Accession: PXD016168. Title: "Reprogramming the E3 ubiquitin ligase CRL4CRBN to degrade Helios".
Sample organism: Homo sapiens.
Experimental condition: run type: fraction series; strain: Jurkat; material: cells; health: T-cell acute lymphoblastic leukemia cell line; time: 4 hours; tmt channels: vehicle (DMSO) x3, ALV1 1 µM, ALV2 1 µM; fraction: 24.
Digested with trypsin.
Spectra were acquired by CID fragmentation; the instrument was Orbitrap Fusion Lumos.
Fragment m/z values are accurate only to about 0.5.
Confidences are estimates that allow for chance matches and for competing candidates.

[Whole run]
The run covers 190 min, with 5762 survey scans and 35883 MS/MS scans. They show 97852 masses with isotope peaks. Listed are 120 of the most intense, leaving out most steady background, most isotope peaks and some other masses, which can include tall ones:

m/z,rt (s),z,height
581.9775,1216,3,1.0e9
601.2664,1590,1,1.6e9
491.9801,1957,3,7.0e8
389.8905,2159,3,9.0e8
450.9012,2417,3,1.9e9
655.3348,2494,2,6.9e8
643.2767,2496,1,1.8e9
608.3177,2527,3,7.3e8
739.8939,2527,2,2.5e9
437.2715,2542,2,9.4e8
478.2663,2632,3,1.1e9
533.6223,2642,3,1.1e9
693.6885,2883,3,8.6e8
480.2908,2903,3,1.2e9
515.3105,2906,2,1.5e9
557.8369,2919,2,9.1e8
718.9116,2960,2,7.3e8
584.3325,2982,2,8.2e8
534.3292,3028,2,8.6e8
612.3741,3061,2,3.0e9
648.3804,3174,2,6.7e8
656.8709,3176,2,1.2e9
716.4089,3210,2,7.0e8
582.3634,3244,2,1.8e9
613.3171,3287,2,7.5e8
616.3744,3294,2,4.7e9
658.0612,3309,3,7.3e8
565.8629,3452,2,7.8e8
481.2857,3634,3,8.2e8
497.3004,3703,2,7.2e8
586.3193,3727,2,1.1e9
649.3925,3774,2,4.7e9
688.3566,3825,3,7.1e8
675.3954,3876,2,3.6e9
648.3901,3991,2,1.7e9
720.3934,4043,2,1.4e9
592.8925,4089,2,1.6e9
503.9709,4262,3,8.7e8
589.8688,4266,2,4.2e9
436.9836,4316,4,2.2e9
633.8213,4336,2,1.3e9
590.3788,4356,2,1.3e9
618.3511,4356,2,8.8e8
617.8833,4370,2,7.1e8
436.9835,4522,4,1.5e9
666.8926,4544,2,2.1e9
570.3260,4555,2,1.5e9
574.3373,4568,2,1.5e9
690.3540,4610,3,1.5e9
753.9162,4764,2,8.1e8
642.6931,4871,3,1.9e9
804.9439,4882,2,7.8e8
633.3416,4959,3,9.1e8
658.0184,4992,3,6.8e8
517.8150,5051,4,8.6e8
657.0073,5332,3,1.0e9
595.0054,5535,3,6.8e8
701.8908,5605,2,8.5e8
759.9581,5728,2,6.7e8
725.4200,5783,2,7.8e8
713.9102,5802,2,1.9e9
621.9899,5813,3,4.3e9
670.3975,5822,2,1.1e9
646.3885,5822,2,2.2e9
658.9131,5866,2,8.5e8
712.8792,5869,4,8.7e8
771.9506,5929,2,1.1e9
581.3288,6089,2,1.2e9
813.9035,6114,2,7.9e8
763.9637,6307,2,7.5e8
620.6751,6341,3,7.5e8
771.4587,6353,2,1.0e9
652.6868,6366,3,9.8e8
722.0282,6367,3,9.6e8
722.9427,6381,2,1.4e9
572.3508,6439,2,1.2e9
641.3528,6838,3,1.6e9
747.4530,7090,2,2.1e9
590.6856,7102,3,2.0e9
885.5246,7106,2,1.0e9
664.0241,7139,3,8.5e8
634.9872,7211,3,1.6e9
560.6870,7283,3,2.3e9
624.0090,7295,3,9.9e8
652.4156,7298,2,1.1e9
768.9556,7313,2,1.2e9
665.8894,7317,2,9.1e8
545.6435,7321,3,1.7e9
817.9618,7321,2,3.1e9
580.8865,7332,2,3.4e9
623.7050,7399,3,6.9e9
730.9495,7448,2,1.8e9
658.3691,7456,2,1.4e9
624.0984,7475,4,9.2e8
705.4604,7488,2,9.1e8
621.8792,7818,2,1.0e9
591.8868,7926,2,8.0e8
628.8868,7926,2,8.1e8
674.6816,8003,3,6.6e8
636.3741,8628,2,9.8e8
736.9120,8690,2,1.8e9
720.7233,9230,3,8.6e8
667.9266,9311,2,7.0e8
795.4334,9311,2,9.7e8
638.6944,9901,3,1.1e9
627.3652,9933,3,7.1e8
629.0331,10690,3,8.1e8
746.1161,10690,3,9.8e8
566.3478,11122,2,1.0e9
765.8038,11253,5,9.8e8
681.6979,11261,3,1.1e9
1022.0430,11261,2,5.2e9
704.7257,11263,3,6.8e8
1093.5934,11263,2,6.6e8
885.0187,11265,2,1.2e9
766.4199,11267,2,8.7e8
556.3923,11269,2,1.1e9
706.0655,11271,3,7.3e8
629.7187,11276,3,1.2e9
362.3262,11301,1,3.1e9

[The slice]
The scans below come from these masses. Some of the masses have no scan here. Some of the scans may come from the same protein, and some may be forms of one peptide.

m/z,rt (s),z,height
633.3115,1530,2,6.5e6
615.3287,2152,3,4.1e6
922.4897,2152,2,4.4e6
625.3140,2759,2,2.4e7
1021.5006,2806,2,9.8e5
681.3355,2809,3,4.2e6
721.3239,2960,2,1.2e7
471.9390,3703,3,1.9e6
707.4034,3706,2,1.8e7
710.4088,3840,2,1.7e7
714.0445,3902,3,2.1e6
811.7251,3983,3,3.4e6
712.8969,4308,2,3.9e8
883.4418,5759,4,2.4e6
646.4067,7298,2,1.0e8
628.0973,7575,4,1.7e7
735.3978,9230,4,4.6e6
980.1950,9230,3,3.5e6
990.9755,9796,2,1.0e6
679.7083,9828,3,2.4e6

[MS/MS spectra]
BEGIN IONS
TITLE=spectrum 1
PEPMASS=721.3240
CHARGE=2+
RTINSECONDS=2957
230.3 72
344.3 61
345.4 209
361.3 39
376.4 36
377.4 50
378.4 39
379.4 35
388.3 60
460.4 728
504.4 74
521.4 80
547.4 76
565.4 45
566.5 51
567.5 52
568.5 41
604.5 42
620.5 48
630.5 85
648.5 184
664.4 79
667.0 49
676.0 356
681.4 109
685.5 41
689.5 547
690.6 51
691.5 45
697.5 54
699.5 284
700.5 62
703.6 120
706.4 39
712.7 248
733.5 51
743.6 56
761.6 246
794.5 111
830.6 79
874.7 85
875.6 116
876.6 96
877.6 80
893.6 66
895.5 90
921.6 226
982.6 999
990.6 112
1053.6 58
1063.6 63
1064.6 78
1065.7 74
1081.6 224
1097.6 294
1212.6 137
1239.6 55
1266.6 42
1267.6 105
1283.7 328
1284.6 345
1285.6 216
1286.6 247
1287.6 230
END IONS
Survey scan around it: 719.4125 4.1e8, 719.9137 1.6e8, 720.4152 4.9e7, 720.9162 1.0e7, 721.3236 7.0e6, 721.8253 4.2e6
Marked peaks:
| m/z | ion |
|---|---|
| 361.3 | y2 |
| 521.4 | y3 |
| 681.4 | y4 |
| 794.5 | y5 |
| 895.5 | y6 |
| 982.6 | y7 |
| 1097.6 | y8 |
| 345.4 | b1 |
| 460.4 | b2 |
| 547.4 | b3 |
| 648.5 | b4 |
| 761.6 | b5 |
| 921.6 | b6 |
| 1081.6 | b7 |
| 1267.6 | b8 |
| 344.3 | y2-17 |
| 504.4 | y3-17 |
| 664.4 | y4-17 |
| 630.5 | b4-18 |
| 743.6 | b5-18 |
| 1063.6 | b7-18 |
| 620.5 | a4 |
| 733.5 | a5 |
| 893.6 | a6 |
| 1053.6 | a7 |
| 712.7 | prec-18^2+ |
Top candidate: [TMT6plex]-DDSTLC[Carbamidomethyl]C[Carbamidomethyl]WR [0.99]
From: tRNA wybutosine-synthesizing protein 4 (LCMT2, O60294)

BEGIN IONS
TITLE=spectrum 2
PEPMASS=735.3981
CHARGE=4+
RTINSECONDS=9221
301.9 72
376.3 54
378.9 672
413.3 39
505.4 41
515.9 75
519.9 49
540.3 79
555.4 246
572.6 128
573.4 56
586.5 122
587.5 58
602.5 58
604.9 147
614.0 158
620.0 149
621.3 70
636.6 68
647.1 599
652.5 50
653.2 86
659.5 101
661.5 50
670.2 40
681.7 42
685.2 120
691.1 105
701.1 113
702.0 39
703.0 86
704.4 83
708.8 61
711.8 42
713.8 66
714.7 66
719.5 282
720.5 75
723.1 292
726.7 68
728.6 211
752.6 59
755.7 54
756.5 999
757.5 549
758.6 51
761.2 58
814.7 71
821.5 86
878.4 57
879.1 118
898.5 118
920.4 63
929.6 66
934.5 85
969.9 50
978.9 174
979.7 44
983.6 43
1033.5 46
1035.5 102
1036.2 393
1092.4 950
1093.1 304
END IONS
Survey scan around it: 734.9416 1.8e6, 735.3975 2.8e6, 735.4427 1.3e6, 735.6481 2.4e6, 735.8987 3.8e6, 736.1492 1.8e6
Marked peaks:
| m/z | ion |
|---|---|
| 376.3 | y1 |
| 505.4 | y2 |
| 659.5 | y4 |
| 756.5 | y5 |
| 378.9 | y5^2+ |
| 983.6 | y7 |
| 898.5 | y14^2+ |
| 515.9 | b7^2+ |
| 572.6 | b8^2+ |
| 701.1 | b10^2+ |
| 814.7 | b12^2+ |
| 878.4 | b13^2+ |
| 978.9 | b15^2+ |
| 1035.5 | b16^2+ |
| 1092.4 | b17^2+ |
| 704.4 | y11-18^2+ |
Top candidate: [TMT6plex]-YNISDHAIQELNQTVNIPGPEK[TMT6plex] [0.99]
From: Protein PRR14L (PRR14L, Q5THK1)

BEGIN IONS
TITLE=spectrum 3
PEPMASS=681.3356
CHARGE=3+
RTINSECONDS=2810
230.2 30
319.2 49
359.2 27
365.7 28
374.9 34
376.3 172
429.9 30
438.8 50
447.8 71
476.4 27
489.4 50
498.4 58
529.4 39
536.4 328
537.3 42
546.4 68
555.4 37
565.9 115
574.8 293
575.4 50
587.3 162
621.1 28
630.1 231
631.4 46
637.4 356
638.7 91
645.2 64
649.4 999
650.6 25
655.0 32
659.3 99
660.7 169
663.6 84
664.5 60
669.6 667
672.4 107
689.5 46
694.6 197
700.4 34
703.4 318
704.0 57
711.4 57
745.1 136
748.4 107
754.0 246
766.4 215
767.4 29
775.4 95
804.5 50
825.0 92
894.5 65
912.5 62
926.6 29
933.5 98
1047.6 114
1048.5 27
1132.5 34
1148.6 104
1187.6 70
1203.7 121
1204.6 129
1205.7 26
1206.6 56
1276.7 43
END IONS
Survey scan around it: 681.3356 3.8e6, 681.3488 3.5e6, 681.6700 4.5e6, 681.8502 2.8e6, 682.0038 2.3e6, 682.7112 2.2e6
Marked peaks:
| m/z | ion |
|---|---|
| 376.3 | y1 |
| 536.4 | y2 |
| 637.4 | y3 |
| 319.2 | y3^2+ |
| 766.4 | y4 |
| 894.5 | y5 |
| 447.8 | y5^2+ |
| 498.4 | y6^2+ |
| 555.4 | y7^2+ |
| 529.4 | b3 |
| 689.5 | b4 |
| 804.5 | b5 |
| 933.5 | b6 |
| 1047.6 | b7 |
| 1148.6 | b8 |
| 574.8 | b8^2+ |
| 1276.7 | b9 |
| 638.7 | b9^2+ |
| 703.4 | b10^2+ |
| 754.0 | b11^2+ |
| 489.4 | y6-18^2+ |
| 546.4 | y7-18^2+ |
| 672.4 | b4-17 |
| 565.9 | b8-18^2+ |
| 630.1 | b9-18^2+ |
| 694.6 | b10-18^2+ |
| 745.1 | b11-18^2+ |
| 825.0 | b12-18^2+ |
| 748.4 | y4-18 or y10-18^2+ |
| 537.3 | y2 iso1 |
| 767.4 | y4 iso1 |
| 1048.5 | b7 iso1 |
Top candidate: [TMT6plex]-VSIC[Carbamidomethyl]DENTQETC[Carbamidomethyl]K[TMT6plex] [0.99]
From: DNA helicase B (HELB, Q8NG08)

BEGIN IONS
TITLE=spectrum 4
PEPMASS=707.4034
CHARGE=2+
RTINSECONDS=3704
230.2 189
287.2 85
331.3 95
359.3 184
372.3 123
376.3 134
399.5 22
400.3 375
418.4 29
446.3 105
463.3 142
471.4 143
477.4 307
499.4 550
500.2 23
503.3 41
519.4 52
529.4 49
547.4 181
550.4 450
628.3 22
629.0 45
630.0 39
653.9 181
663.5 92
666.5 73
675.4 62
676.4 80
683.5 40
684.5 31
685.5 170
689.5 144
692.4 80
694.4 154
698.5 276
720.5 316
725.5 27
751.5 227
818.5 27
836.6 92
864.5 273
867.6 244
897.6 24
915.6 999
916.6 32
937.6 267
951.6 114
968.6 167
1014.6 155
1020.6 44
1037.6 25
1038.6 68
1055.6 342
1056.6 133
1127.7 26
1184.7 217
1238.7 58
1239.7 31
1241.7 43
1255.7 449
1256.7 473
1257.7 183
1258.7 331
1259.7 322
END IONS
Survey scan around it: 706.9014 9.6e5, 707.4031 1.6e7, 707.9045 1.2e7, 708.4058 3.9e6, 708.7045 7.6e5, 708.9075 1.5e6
Marked peaks:
| m/z | ion |
|---|---|
| 376.3 | y1 |
| 463.3 | y2 |
| 550.4 | y3 |
| 663.5 | y4 |
| 720.5 | y5 |
| 867.6 | y6 |
| 968.6 | y7 |
| 1055.6 | y8 |
| 359.3 | b1 |
| 446.3 | b2 |
| 547.4 | b3 |
| 694.4 | b4 |
| 751.5 | b5 |
| 864.5 | b6 |
| 951.6 | b7 |
| 1037.6 | y8-18 |
| 529.4 | b3-18 |
| 676.4 | b4-18 |
| 1020.6 | b8-18 |
| 331.3 | a1 |
| 418.4 | a2 |
| 666.5 | a4 |
| 836.6 | a6 |
| 698.5 | prec-18^2+ |
| 1056.6 | y8 iso1 |
Top candidate: [TMT6plex]-ESTFGISSK[TMT6plex] [0.99]
From: Protein PRR14L (PRR14L, Q5THK1)

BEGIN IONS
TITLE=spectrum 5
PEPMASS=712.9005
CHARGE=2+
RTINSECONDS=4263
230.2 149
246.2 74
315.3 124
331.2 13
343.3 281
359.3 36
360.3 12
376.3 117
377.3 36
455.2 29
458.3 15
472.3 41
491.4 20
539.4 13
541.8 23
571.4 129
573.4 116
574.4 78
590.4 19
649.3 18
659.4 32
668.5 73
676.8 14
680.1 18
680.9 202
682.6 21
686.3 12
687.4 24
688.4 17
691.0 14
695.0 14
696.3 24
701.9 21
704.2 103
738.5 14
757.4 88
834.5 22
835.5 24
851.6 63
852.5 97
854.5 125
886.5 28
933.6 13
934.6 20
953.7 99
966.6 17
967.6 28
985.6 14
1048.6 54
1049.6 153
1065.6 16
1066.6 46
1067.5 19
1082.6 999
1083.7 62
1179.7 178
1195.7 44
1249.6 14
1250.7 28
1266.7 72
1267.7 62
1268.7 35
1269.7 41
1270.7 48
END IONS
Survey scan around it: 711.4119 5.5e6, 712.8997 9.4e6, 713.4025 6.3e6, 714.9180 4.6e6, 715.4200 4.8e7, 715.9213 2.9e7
Marked peaks:
| m/z | ion |
|---|---|
| 246.2 | y2 |
| 472.3 | y4 |
| 571.4 | y5 |
| 757.4 | y7 |
| 886.5 | y8 |
| 1082.6 | y10 |
| 541.8 | y10^2+ |
| 343.3 | b1 |
| 539.4 | b3 |
| 668.5 | b4 |
| 854.5 | b6 |
| 953.7 | b7 |
| 1179.7 | b9 |
| 1250.7 | b10 |
| 455.2 | y4-17 |
| 967.6 | y9-18 |
| 315.3 | a1 |
| 704.2 | prec-18^2+ |
| 1083.7 | y10 iso1 |
Top candidate: [TMT6plex]-IPVEGEVPEAR [0.99]
From: tRNA wybutosine-synthesizing protein 4 (LCMT2, O60294)

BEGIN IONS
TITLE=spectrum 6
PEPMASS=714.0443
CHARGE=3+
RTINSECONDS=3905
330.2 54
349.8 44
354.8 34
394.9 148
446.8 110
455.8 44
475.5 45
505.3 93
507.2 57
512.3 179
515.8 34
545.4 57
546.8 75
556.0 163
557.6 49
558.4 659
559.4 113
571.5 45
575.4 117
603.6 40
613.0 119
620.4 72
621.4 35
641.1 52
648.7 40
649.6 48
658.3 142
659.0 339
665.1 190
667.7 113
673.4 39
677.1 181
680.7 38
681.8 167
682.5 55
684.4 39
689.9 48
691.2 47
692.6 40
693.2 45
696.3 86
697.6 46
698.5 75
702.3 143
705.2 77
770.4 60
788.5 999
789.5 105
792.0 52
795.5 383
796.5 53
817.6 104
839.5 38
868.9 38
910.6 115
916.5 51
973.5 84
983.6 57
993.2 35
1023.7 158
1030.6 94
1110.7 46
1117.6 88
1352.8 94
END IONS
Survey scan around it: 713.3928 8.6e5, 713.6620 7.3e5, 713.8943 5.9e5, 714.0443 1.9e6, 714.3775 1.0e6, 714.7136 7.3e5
Marked peaks:
| m/z | ion |
|---|---|
| 505.3 | y4 |
| 620.4 | y5 |
| 691.2 | y6 |
| 788.5 | y7 |
| 394.9 | y7^2+ |
| 916.5 | y8 |
| 973.5 | y9 |
| 1030.6 | y10 |
| 515.8 | y10^2+ |
| 1117.6 | y11 |
| 792.0 | y16^2+ |
| 558.4 | b3 |
| 839.5 | b6 |
| 910.6 | b7 |
| 1023.7 | b8 |
| 512.3 | b8^2+ |
| 1110.7 | b9 |
| 556.0 | b9^2+ |
| 613.0 | b11^2+ |
| 1352.8 | b12 |
| 677.1 | b12^2+ |
| 983.6 | b18^2+ |
| 673.4 | y6-18 |
| 770.4 | y7-18 |
| 575.4 | b10-18^2+ |
| 621.4 | y5 iso1 |
| 789.5 | y7 iso1 |
Top candidate: [TMT6plex]-SLQPPSALSGGQPADTQTR [0.99]
From: Small kinetochore-associated protein (KNSTRN, Q9Y448)

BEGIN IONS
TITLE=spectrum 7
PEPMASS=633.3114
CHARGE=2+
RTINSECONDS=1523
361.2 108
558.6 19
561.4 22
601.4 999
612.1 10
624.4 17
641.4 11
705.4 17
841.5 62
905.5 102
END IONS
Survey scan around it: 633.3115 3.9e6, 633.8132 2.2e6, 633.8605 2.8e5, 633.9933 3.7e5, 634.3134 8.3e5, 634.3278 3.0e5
Marked peaks:
| m/z | ion |
|---|---|
| 361.2 | y2 |
| 561.4 | y4 |
| 705.4 | b4 |
| 905.5 | b6 |
Top candidate: [TMT6plex]-AQM[Oxidation]EAEWR [0.90]
From: UPF0488 protein C8orf33 (C8orf33, Q9H7E9)

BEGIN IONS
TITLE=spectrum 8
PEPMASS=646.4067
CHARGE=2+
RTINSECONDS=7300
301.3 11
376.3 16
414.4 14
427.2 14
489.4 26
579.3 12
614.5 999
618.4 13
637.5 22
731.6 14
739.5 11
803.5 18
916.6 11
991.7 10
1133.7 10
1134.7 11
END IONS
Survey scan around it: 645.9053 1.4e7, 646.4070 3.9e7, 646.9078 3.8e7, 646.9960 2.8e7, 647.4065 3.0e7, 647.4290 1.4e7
Marked peaks:
| m/z | ion |
|---|---|
| 376.3 | y1 |
| 489.4 | y2 |
| 618.4 | y3 |
| 301.3 | b1 |
| 414.4 | b2 |
| 803.5 | b5 |
| 916.6 | b6 |
| 637.5 | prec-18^2+ |
Top candidate: [TMT6plex]-ALM[Oxidation]LELK[TMT6plex] [0.90]
From: Ubiquitin-conjugating enzyme E2 R2 (UBE2R2, Q712K3)

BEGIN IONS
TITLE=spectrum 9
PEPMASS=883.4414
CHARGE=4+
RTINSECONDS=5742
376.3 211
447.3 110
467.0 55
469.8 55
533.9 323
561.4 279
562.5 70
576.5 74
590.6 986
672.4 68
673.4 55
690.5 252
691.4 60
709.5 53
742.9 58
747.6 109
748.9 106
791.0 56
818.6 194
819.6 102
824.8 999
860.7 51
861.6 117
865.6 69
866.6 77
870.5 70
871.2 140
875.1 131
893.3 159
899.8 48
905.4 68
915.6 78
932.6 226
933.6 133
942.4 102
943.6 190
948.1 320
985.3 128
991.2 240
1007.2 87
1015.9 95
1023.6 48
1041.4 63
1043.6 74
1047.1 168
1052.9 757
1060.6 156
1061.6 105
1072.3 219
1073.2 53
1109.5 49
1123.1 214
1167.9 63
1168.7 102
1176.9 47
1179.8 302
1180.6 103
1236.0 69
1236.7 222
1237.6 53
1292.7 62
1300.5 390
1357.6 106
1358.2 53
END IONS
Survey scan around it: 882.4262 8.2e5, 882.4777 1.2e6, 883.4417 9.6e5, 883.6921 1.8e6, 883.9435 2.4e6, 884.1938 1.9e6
Marked peaks:
| m/z | ion |
|---|---|
| 376.3 | y1 |
| 447.3 | y2 |
| 561.4 | y3 |
| 690.5 | y4 |
| 818.6 | y5 |
| 932.6 | y6 |
| 467.0 | y6^2+ |
| 1060.6 | y7 |
| 1176.9 | y20^2+ |
| 469.8 | b6^2+ |
| 533.9 | b7^2+ |
| 590.6 | b8^2+ |
| 747.6 | b11^2+ |
| 791.0 | b12^2+ |
| 893.3 | b14^2+ |
| 943.6 | b15^2+ |
| 1015.9 | b17^2+ |
| 1179.8 | b20^2+ |
| 1300.5 | b22^2+ |
| 1357.6 | b23^2+ |
| 672.4 | y4-18 |
| 915.6 | y6-17 |
| 1043.6 | y7-17 |
| 1072.3 | b18^2+ or y27^3+ |
| 562.5 | y3 iso1 |
| 691.4 | y4 iso1 |
| 933.6 | y6 iso1 |
| 1061.6 | y7 iso1 |
Top candidate: [TMT6plex]-SNQHNQQLPGC[Carbamidomethyl]SGFTGSLTNLQNQENAK[TMT6plex] [0.99]
From: Zinc finger protein 40 (HIVEP1, P15822)

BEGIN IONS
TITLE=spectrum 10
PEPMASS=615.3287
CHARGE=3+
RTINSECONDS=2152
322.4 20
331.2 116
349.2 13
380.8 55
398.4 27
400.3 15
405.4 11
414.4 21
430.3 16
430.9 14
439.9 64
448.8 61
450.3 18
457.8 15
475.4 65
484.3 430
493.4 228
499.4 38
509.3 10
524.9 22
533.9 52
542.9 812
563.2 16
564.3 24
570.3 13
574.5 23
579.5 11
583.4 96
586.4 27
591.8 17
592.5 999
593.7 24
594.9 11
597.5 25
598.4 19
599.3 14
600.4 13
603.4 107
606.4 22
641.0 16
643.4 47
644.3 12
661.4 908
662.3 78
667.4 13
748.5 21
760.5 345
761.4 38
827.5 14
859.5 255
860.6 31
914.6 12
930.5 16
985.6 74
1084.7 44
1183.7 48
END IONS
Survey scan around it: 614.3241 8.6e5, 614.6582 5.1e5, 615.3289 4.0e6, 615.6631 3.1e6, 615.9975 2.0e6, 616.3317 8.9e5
Marked peaks:
| m/z | ion |
|---|---|
| 564.3 | y5 |
| 661.4 | y6 |
| 760.5 | y7 |
| 380.8 | y7^2+ |
| 859.5 | y8 |
| 930.5 | y9 |
| 398.4 | b2 |
| 499.4 | b3 |
| 586.4 | b4 |
| 914.6 | b8 |
| 985.6 | b9 |
| 493.4 | b9^2+ |
| 1084.7 | b10 |
| 542.9 | b10^2+ |
| 1183.7 | b11 |
| 592.5 | b11^2+ |
| 748.5 | b14^2+ |
| 448.8 | b8-18^2+ |
| 484.3 | b9-18^2+ |
| 533.9 | b10-18^2+ |
| 583.4 | b11-18^2+ |
| 331.2 | y3-18 or y6^2+ |
| 662.3 | y6 iso1 |
| 761.4 | y7 iso1 |
| 860.6 | y8 iso1 |
Top candidate: [TMT6plex]-PATSGPSSAVVPNTSSR [0.99]
From: Inositol hexakisphosphate and diphosphoinositol-pentakisphosphate kinase 2 (PPIP5K2, O43314)

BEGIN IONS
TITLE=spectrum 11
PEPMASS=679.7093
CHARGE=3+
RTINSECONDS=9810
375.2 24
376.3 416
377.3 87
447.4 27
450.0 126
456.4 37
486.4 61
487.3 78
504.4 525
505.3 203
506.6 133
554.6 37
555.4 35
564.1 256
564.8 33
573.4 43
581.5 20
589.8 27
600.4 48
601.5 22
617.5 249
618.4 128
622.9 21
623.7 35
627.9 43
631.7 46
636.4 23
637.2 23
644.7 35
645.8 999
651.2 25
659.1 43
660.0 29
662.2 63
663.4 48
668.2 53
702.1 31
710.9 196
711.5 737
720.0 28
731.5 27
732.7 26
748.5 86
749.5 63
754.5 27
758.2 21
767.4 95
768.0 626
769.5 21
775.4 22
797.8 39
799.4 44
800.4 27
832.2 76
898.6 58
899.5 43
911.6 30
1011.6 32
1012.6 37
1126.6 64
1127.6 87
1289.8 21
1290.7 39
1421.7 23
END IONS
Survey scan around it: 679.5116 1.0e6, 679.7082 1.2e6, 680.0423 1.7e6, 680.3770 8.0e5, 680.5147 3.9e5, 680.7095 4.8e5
Marked peaks:
| m/z | ion |
|---|---|
| 376.3 | y1 |
| 504.4 | y2 |
| 617.5 | y3 |
| 748.5 | y4 |
| 911.6 | y5 |
| 573.4 | b3 |
| 799.4 | b5 |
| 898.6 | b6 |
| 450.0 | b6^2+ |
| 1011.6 | b7 |
| 506.6 | b7^2+ |
| 1126.6 | b8 |
| 564.1 | b8^2+ |
| 1289.8 | b9 |
| 645.8 | b9^2+ |
| 710.9 | b10^2+ |
| 487.3 | y2-17 |
| 600.4 | y3-17 |
| 731.5 | y4-17 |
| 636.4 | b9-18^2+ |
| 767.4 | b11^2+ or y11-18^2+ |
| 377.3 | y1 iso1 |
| 505.3 | y2 iso1 |
| 601.5 | y3-17 iso1 |
| 618.4 | y3 iso1 |
| 800.4 | b5 iso1 |
Top candidate: [TMT6plex]-QQSPEVLDYMLQK[TMT6plex] [0.99]
From: Protein PRR14L (PRR14L, Q5THK1)

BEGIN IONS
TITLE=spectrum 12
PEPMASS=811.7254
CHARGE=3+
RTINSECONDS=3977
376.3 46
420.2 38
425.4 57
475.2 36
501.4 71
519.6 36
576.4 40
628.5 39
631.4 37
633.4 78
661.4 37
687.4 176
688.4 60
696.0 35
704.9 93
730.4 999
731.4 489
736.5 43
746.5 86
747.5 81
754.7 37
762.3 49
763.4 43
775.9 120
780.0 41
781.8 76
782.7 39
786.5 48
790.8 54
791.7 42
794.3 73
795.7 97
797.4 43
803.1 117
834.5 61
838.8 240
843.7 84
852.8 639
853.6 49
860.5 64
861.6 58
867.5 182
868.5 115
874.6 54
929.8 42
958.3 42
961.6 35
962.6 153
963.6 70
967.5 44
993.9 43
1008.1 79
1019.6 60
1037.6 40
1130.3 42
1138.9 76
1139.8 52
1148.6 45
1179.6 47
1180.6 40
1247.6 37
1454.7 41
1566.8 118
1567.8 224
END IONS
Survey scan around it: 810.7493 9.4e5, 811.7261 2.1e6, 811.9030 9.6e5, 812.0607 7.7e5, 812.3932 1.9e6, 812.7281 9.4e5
Marked peaks:
| m/z | ion |
|---|---|
| 420.2 | y4 |
| 576.4 | y6 |
| 633.4 | y7 |
| 730.4 | y8 |
| 867.5 | y9 |
| 1037.6 | y11 |
| 736.5 | y15^2+ |
| 501.4 | b3 |
| 687.4 | b5 |
| 834.5 | b6 |
| 962.6 | b7 |
| 1019.6 | b8 |
| 1179.6 | b9 |
| 1566.8 | b13 |
| 852.8 | b14^2+ |
| 1130.3 | b21^2+ |
| 843.7 | b14-18^2+ or b14-17^2+ |
| 688.4 | b5 iso1 |
| 731.4 | y8 iso1 |
| 868.5 | y9 iso1 |
Top candidate: [TMT6plex]-TGIGEFQGC[Carbamidomethyl]GC[Carbamidomethyl]GLHPGGVGSTR [0.99]
From: Isoform 5 of Zinc finger protein 74 (ZNF74, Q16587-5)

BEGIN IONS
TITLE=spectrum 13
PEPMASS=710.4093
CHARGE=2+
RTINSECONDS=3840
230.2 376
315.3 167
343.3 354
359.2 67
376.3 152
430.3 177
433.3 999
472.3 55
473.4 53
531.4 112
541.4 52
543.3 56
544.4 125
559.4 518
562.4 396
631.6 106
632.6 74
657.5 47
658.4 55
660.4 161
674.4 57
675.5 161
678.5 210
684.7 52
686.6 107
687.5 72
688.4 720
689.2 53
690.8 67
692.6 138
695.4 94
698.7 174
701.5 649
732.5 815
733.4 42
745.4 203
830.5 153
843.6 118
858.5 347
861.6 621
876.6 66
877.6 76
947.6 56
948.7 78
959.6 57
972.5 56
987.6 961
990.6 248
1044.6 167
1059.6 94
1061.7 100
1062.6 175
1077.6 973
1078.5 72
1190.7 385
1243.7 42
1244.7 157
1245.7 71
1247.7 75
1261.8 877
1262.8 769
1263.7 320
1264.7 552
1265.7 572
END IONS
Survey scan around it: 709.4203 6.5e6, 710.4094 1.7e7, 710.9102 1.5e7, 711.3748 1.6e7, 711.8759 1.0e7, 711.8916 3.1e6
Marked peaks:
| m/z | ion |
|---|---|
| 376.3 | y1 |
| 433.3 | y2 |
| 562.4 | y3 |
| 675.5 | y4 |
| 732.5 | y5 |
| 861.6 | y6 |
| 990.6 | y7 |
| 1077.6 | y8 |
| 343.3 | b1 |
| 430.3 | b2 |
| 559.4 | b3 |
| 688.4 | b4 |
| 745.4 | b5 |
| 858.5 | b6 |
| 987.6 | b7 |
| 1044.6 | b8 |
| 359.2 | y1-17 |
| 544.4 | y3-18 |
| 657.5 | y4-18 |
| 658.4 | y4-17 |
| 843.6 | y6-18 |
| 972.5 | y7-18 |
| 1059.6 | y8-18 |
| 541.4 | b3-18 |
| 315.3 | a1 |
| 531.4 | a3 |
| 660.4 | a4 |
| 830.5 | a6 |
| 959.6 | a7 |
| 701.5 | prec-18^2+ |
| 689.2 | b4 iso1 |
| 733.4 | y5 iso1 |
| 1078.5 | y8 iso1 |
Top candidate: [TMT6plex]-LSEEGLEGK[TMT6plex] [0.99]
From: Protein PRR14L (PRR14L, Q5THK1)

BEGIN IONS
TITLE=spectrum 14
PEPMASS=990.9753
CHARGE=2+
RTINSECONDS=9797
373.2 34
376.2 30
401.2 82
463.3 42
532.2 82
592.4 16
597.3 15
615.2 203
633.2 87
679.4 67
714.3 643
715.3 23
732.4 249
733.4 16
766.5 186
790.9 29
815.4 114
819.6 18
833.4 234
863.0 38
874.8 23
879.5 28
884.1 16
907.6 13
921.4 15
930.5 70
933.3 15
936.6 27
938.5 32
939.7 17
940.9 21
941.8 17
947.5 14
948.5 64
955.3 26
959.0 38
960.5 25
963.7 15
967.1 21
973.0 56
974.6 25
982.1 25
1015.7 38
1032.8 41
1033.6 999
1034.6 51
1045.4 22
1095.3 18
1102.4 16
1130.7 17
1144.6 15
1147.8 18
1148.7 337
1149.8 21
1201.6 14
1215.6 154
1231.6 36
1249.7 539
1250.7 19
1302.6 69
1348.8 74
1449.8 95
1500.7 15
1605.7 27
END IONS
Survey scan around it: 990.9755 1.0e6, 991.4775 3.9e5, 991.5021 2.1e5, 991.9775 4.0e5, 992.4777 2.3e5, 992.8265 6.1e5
Marked peaks:
| m/z | ion |
|---|---|
| 376.2 | y1 |
| 463.3 | y2 |
| 592.4 | y3 |
| 679.4 | y4 |
| 766.5 | y5 |
| 879.5 | y6 |
| 936.6 | y7 |
| 1033.6 | y8 |
| 1148.7 | y9 |
| 1249.7 | y10 |
| 1348.8 | y11 |
| 1449.8 | y12 |
| 790.9 | y13^2+ |
| 401.2 | b3 |
| 532.2 | b4 |
| 633.2 | b5 |
| 732.4 | b6 |
| 833.4 | b7 |
| 948.5 | b8 |
| 1045.4 | b9 |
| 1215.6 | b11 |
| 1302.6 | b12 |
| 1605.7 | b15 |
| 1015.7 | y8-18 |
| 1231.6 | y10-18 |
| 615.2 | b5-18 |
| 714.3 | b6-18 |
| 815.4 | b7-18 |
| 930.5 | b8-18 |
| 1500.7 | b14-18 |
| 373.2 | a3 |
| 982.1 | prec-18^2+ |
| 733.4 | b6 iso1 |
| 1034.6 | y8 iso1 |
| 1149.8 | y9 iso1 |
| 1250.7 | y10 iso1 |
Top candidate: [Acetyl]-GDWMTVTDPGLSSESK[TMT6plex] [0.99]
From: Afadin- and alpha-actinin-binding protein (SSX2IP, Q9Y2D8)

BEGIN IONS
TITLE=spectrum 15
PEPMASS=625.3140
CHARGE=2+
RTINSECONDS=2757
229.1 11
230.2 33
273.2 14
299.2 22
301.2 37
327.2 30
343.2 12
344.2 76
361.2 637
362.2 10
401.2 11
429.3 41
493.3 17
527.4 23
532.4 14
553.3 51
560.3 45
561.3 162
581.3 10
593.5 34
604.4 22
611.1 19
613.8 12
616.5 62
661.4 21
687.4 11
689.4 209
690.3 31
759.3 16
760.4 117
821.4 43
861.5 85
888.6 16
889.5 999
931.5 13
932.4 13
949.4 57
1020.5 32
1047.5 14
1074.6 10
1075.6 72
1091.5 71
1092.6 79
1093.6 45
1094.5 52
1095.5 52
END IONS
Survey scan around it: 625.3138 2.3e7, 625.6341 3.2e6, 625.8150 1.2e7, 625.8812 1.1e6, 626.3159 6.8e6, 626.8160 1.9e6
Relative to scan 7, the neutral mass is about 15.99 Da lighter. Recurring here: scan 7's y2 and y4. Shifted by that mass: scan 7's b4 to 689.4, b6 to 889.5.
Marked peaks:
| m/z | ion |
|---|---|
| 361.2 | y2 |
| 561.3 | y4 |
| 821.4 | y6 |
| 949.4 | y7 |
| 301.2 | b1 |
| 429.3 | b2 |
| 560.3 | b3 |
| 689.4 | b4 |
| 760.4 | b5 |
| 889.5 | b6 |
| 1075.6 | b7 |
| 344.2 | y2-17 |
| 931.5 | y7-18 |
| 273.2 | a1 |
| 532.4 | a3 |
| 661.4 | a4 |
| 861.5 | a6 |
| 616.5 | prec-18^2+ |
| 362.2 | y2 iso1 |
Top candidate: [TMT6plex]-AQMEAEWR [0.99]
From: UPF0488 protein C8orf33 (C8orf33, Q9H7E9)

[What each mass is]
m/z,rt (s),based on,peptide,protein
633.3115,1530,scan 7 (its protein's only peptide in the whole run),[TMT6plex]-AQM[Oxidation]EAEWR,C8orf33 (rests on one peptide)
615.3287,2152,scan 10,[TMT6plex]-PATSGPSSAVVPNTSSR,PPIP5K2
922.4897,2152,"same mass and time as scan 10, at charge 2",[TMT6plex]-PATSGPSSAVVPNTSSR,PPIP5K2
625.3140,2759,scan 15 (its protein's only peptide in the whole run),[TMT6plex]-AQMEAEWR,C8orf33 (rests on one peptide)
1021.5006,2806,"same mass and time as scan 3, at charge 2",[TMT6plex]-VSIC[Carbamidomethyl]DENTQETC[Carbamidomethyl]K[TMT6plex],HELB
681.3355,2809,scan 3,[TMT6plex]-VSIC[Carbamidomethyl]DENTQETC[Carbamidomethyl]K[TMT6plex],HELB
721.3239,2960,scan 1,[TMT6plex]-DDSTLC[Carbamidomethyl]C[Carbamidomethyl]WR,LCMT2
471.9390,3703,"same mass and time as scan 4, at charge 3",[TMT6plex]-ESTFGISSK[TMT6plex],PRR14L
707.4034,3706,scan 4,[TMT6plex]-ESTFGISSK[TMT6plex],PRR14L
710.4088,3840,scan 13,[TMT6plex]-LSEEGLEGK[TMT6plex],PRR14L
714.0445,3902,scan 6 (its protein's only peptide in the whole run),[TMT6plex]-SLQPPSALSGGQPADTQTR,KNSTRN (rests on one peptide)
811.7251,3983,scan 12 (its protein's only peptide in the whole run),[TMT6plex]-TGIGEFQGC[Carbamidomethyl]GC[Carbamidomethyl]GLHPGGVGSTR,ZNF74 (rests on one peptide)
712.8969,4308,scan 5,[TMT6plex]-IPVEGEVPEAR,LCMT2
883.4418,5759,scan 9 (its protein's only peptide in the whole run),[TMT6plex]-SNQHNQQLPGC[Carbamidomethyl]SGFTGSLTNLQNQENAK[TMT6plex],HIVEP1 (rests on one peptide)
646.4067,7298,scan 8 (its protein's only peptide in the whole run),[TMT6plex]-ALM[Oxidation]LELK[TMT6plex],UBE2R2 (rests on one peptide)
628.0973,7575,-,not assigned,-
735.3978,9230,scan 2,[TMT6plex]-YNISDHAIQELNQTVNIPGPEK[TMT6plex],PRR14L
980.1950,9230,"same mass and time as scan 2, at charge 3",[TMT6plex]-YNISDHAIQELNQTVNIPGPEK[TMT6plex],PRR14L
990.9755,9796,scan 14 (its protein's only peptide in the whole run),[Acetyl]-GDWMTVTDPGLSSESK[TMT6plex],SSX2IP (rests on one peptide)
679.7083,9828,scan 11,[TMT6plex]-QQSPEVLDYMLQK[TMT6plex],PRR14L

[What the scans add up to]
- Scans 1 and 5: 2 peptides of tRNA wybutosine-synthesizing protein 4 (LCMT2, O60294). These scans cover residues 473-481 and 524-534 of its 686 residues.
- Scans 2, 4, 11 and 13: 4 peptides of Protein PRR14L (PRR14L, Q5THK1). These scans cover residues 898-906, 919-940, 1211-1219 and 1389-1401 of its 2151 residues.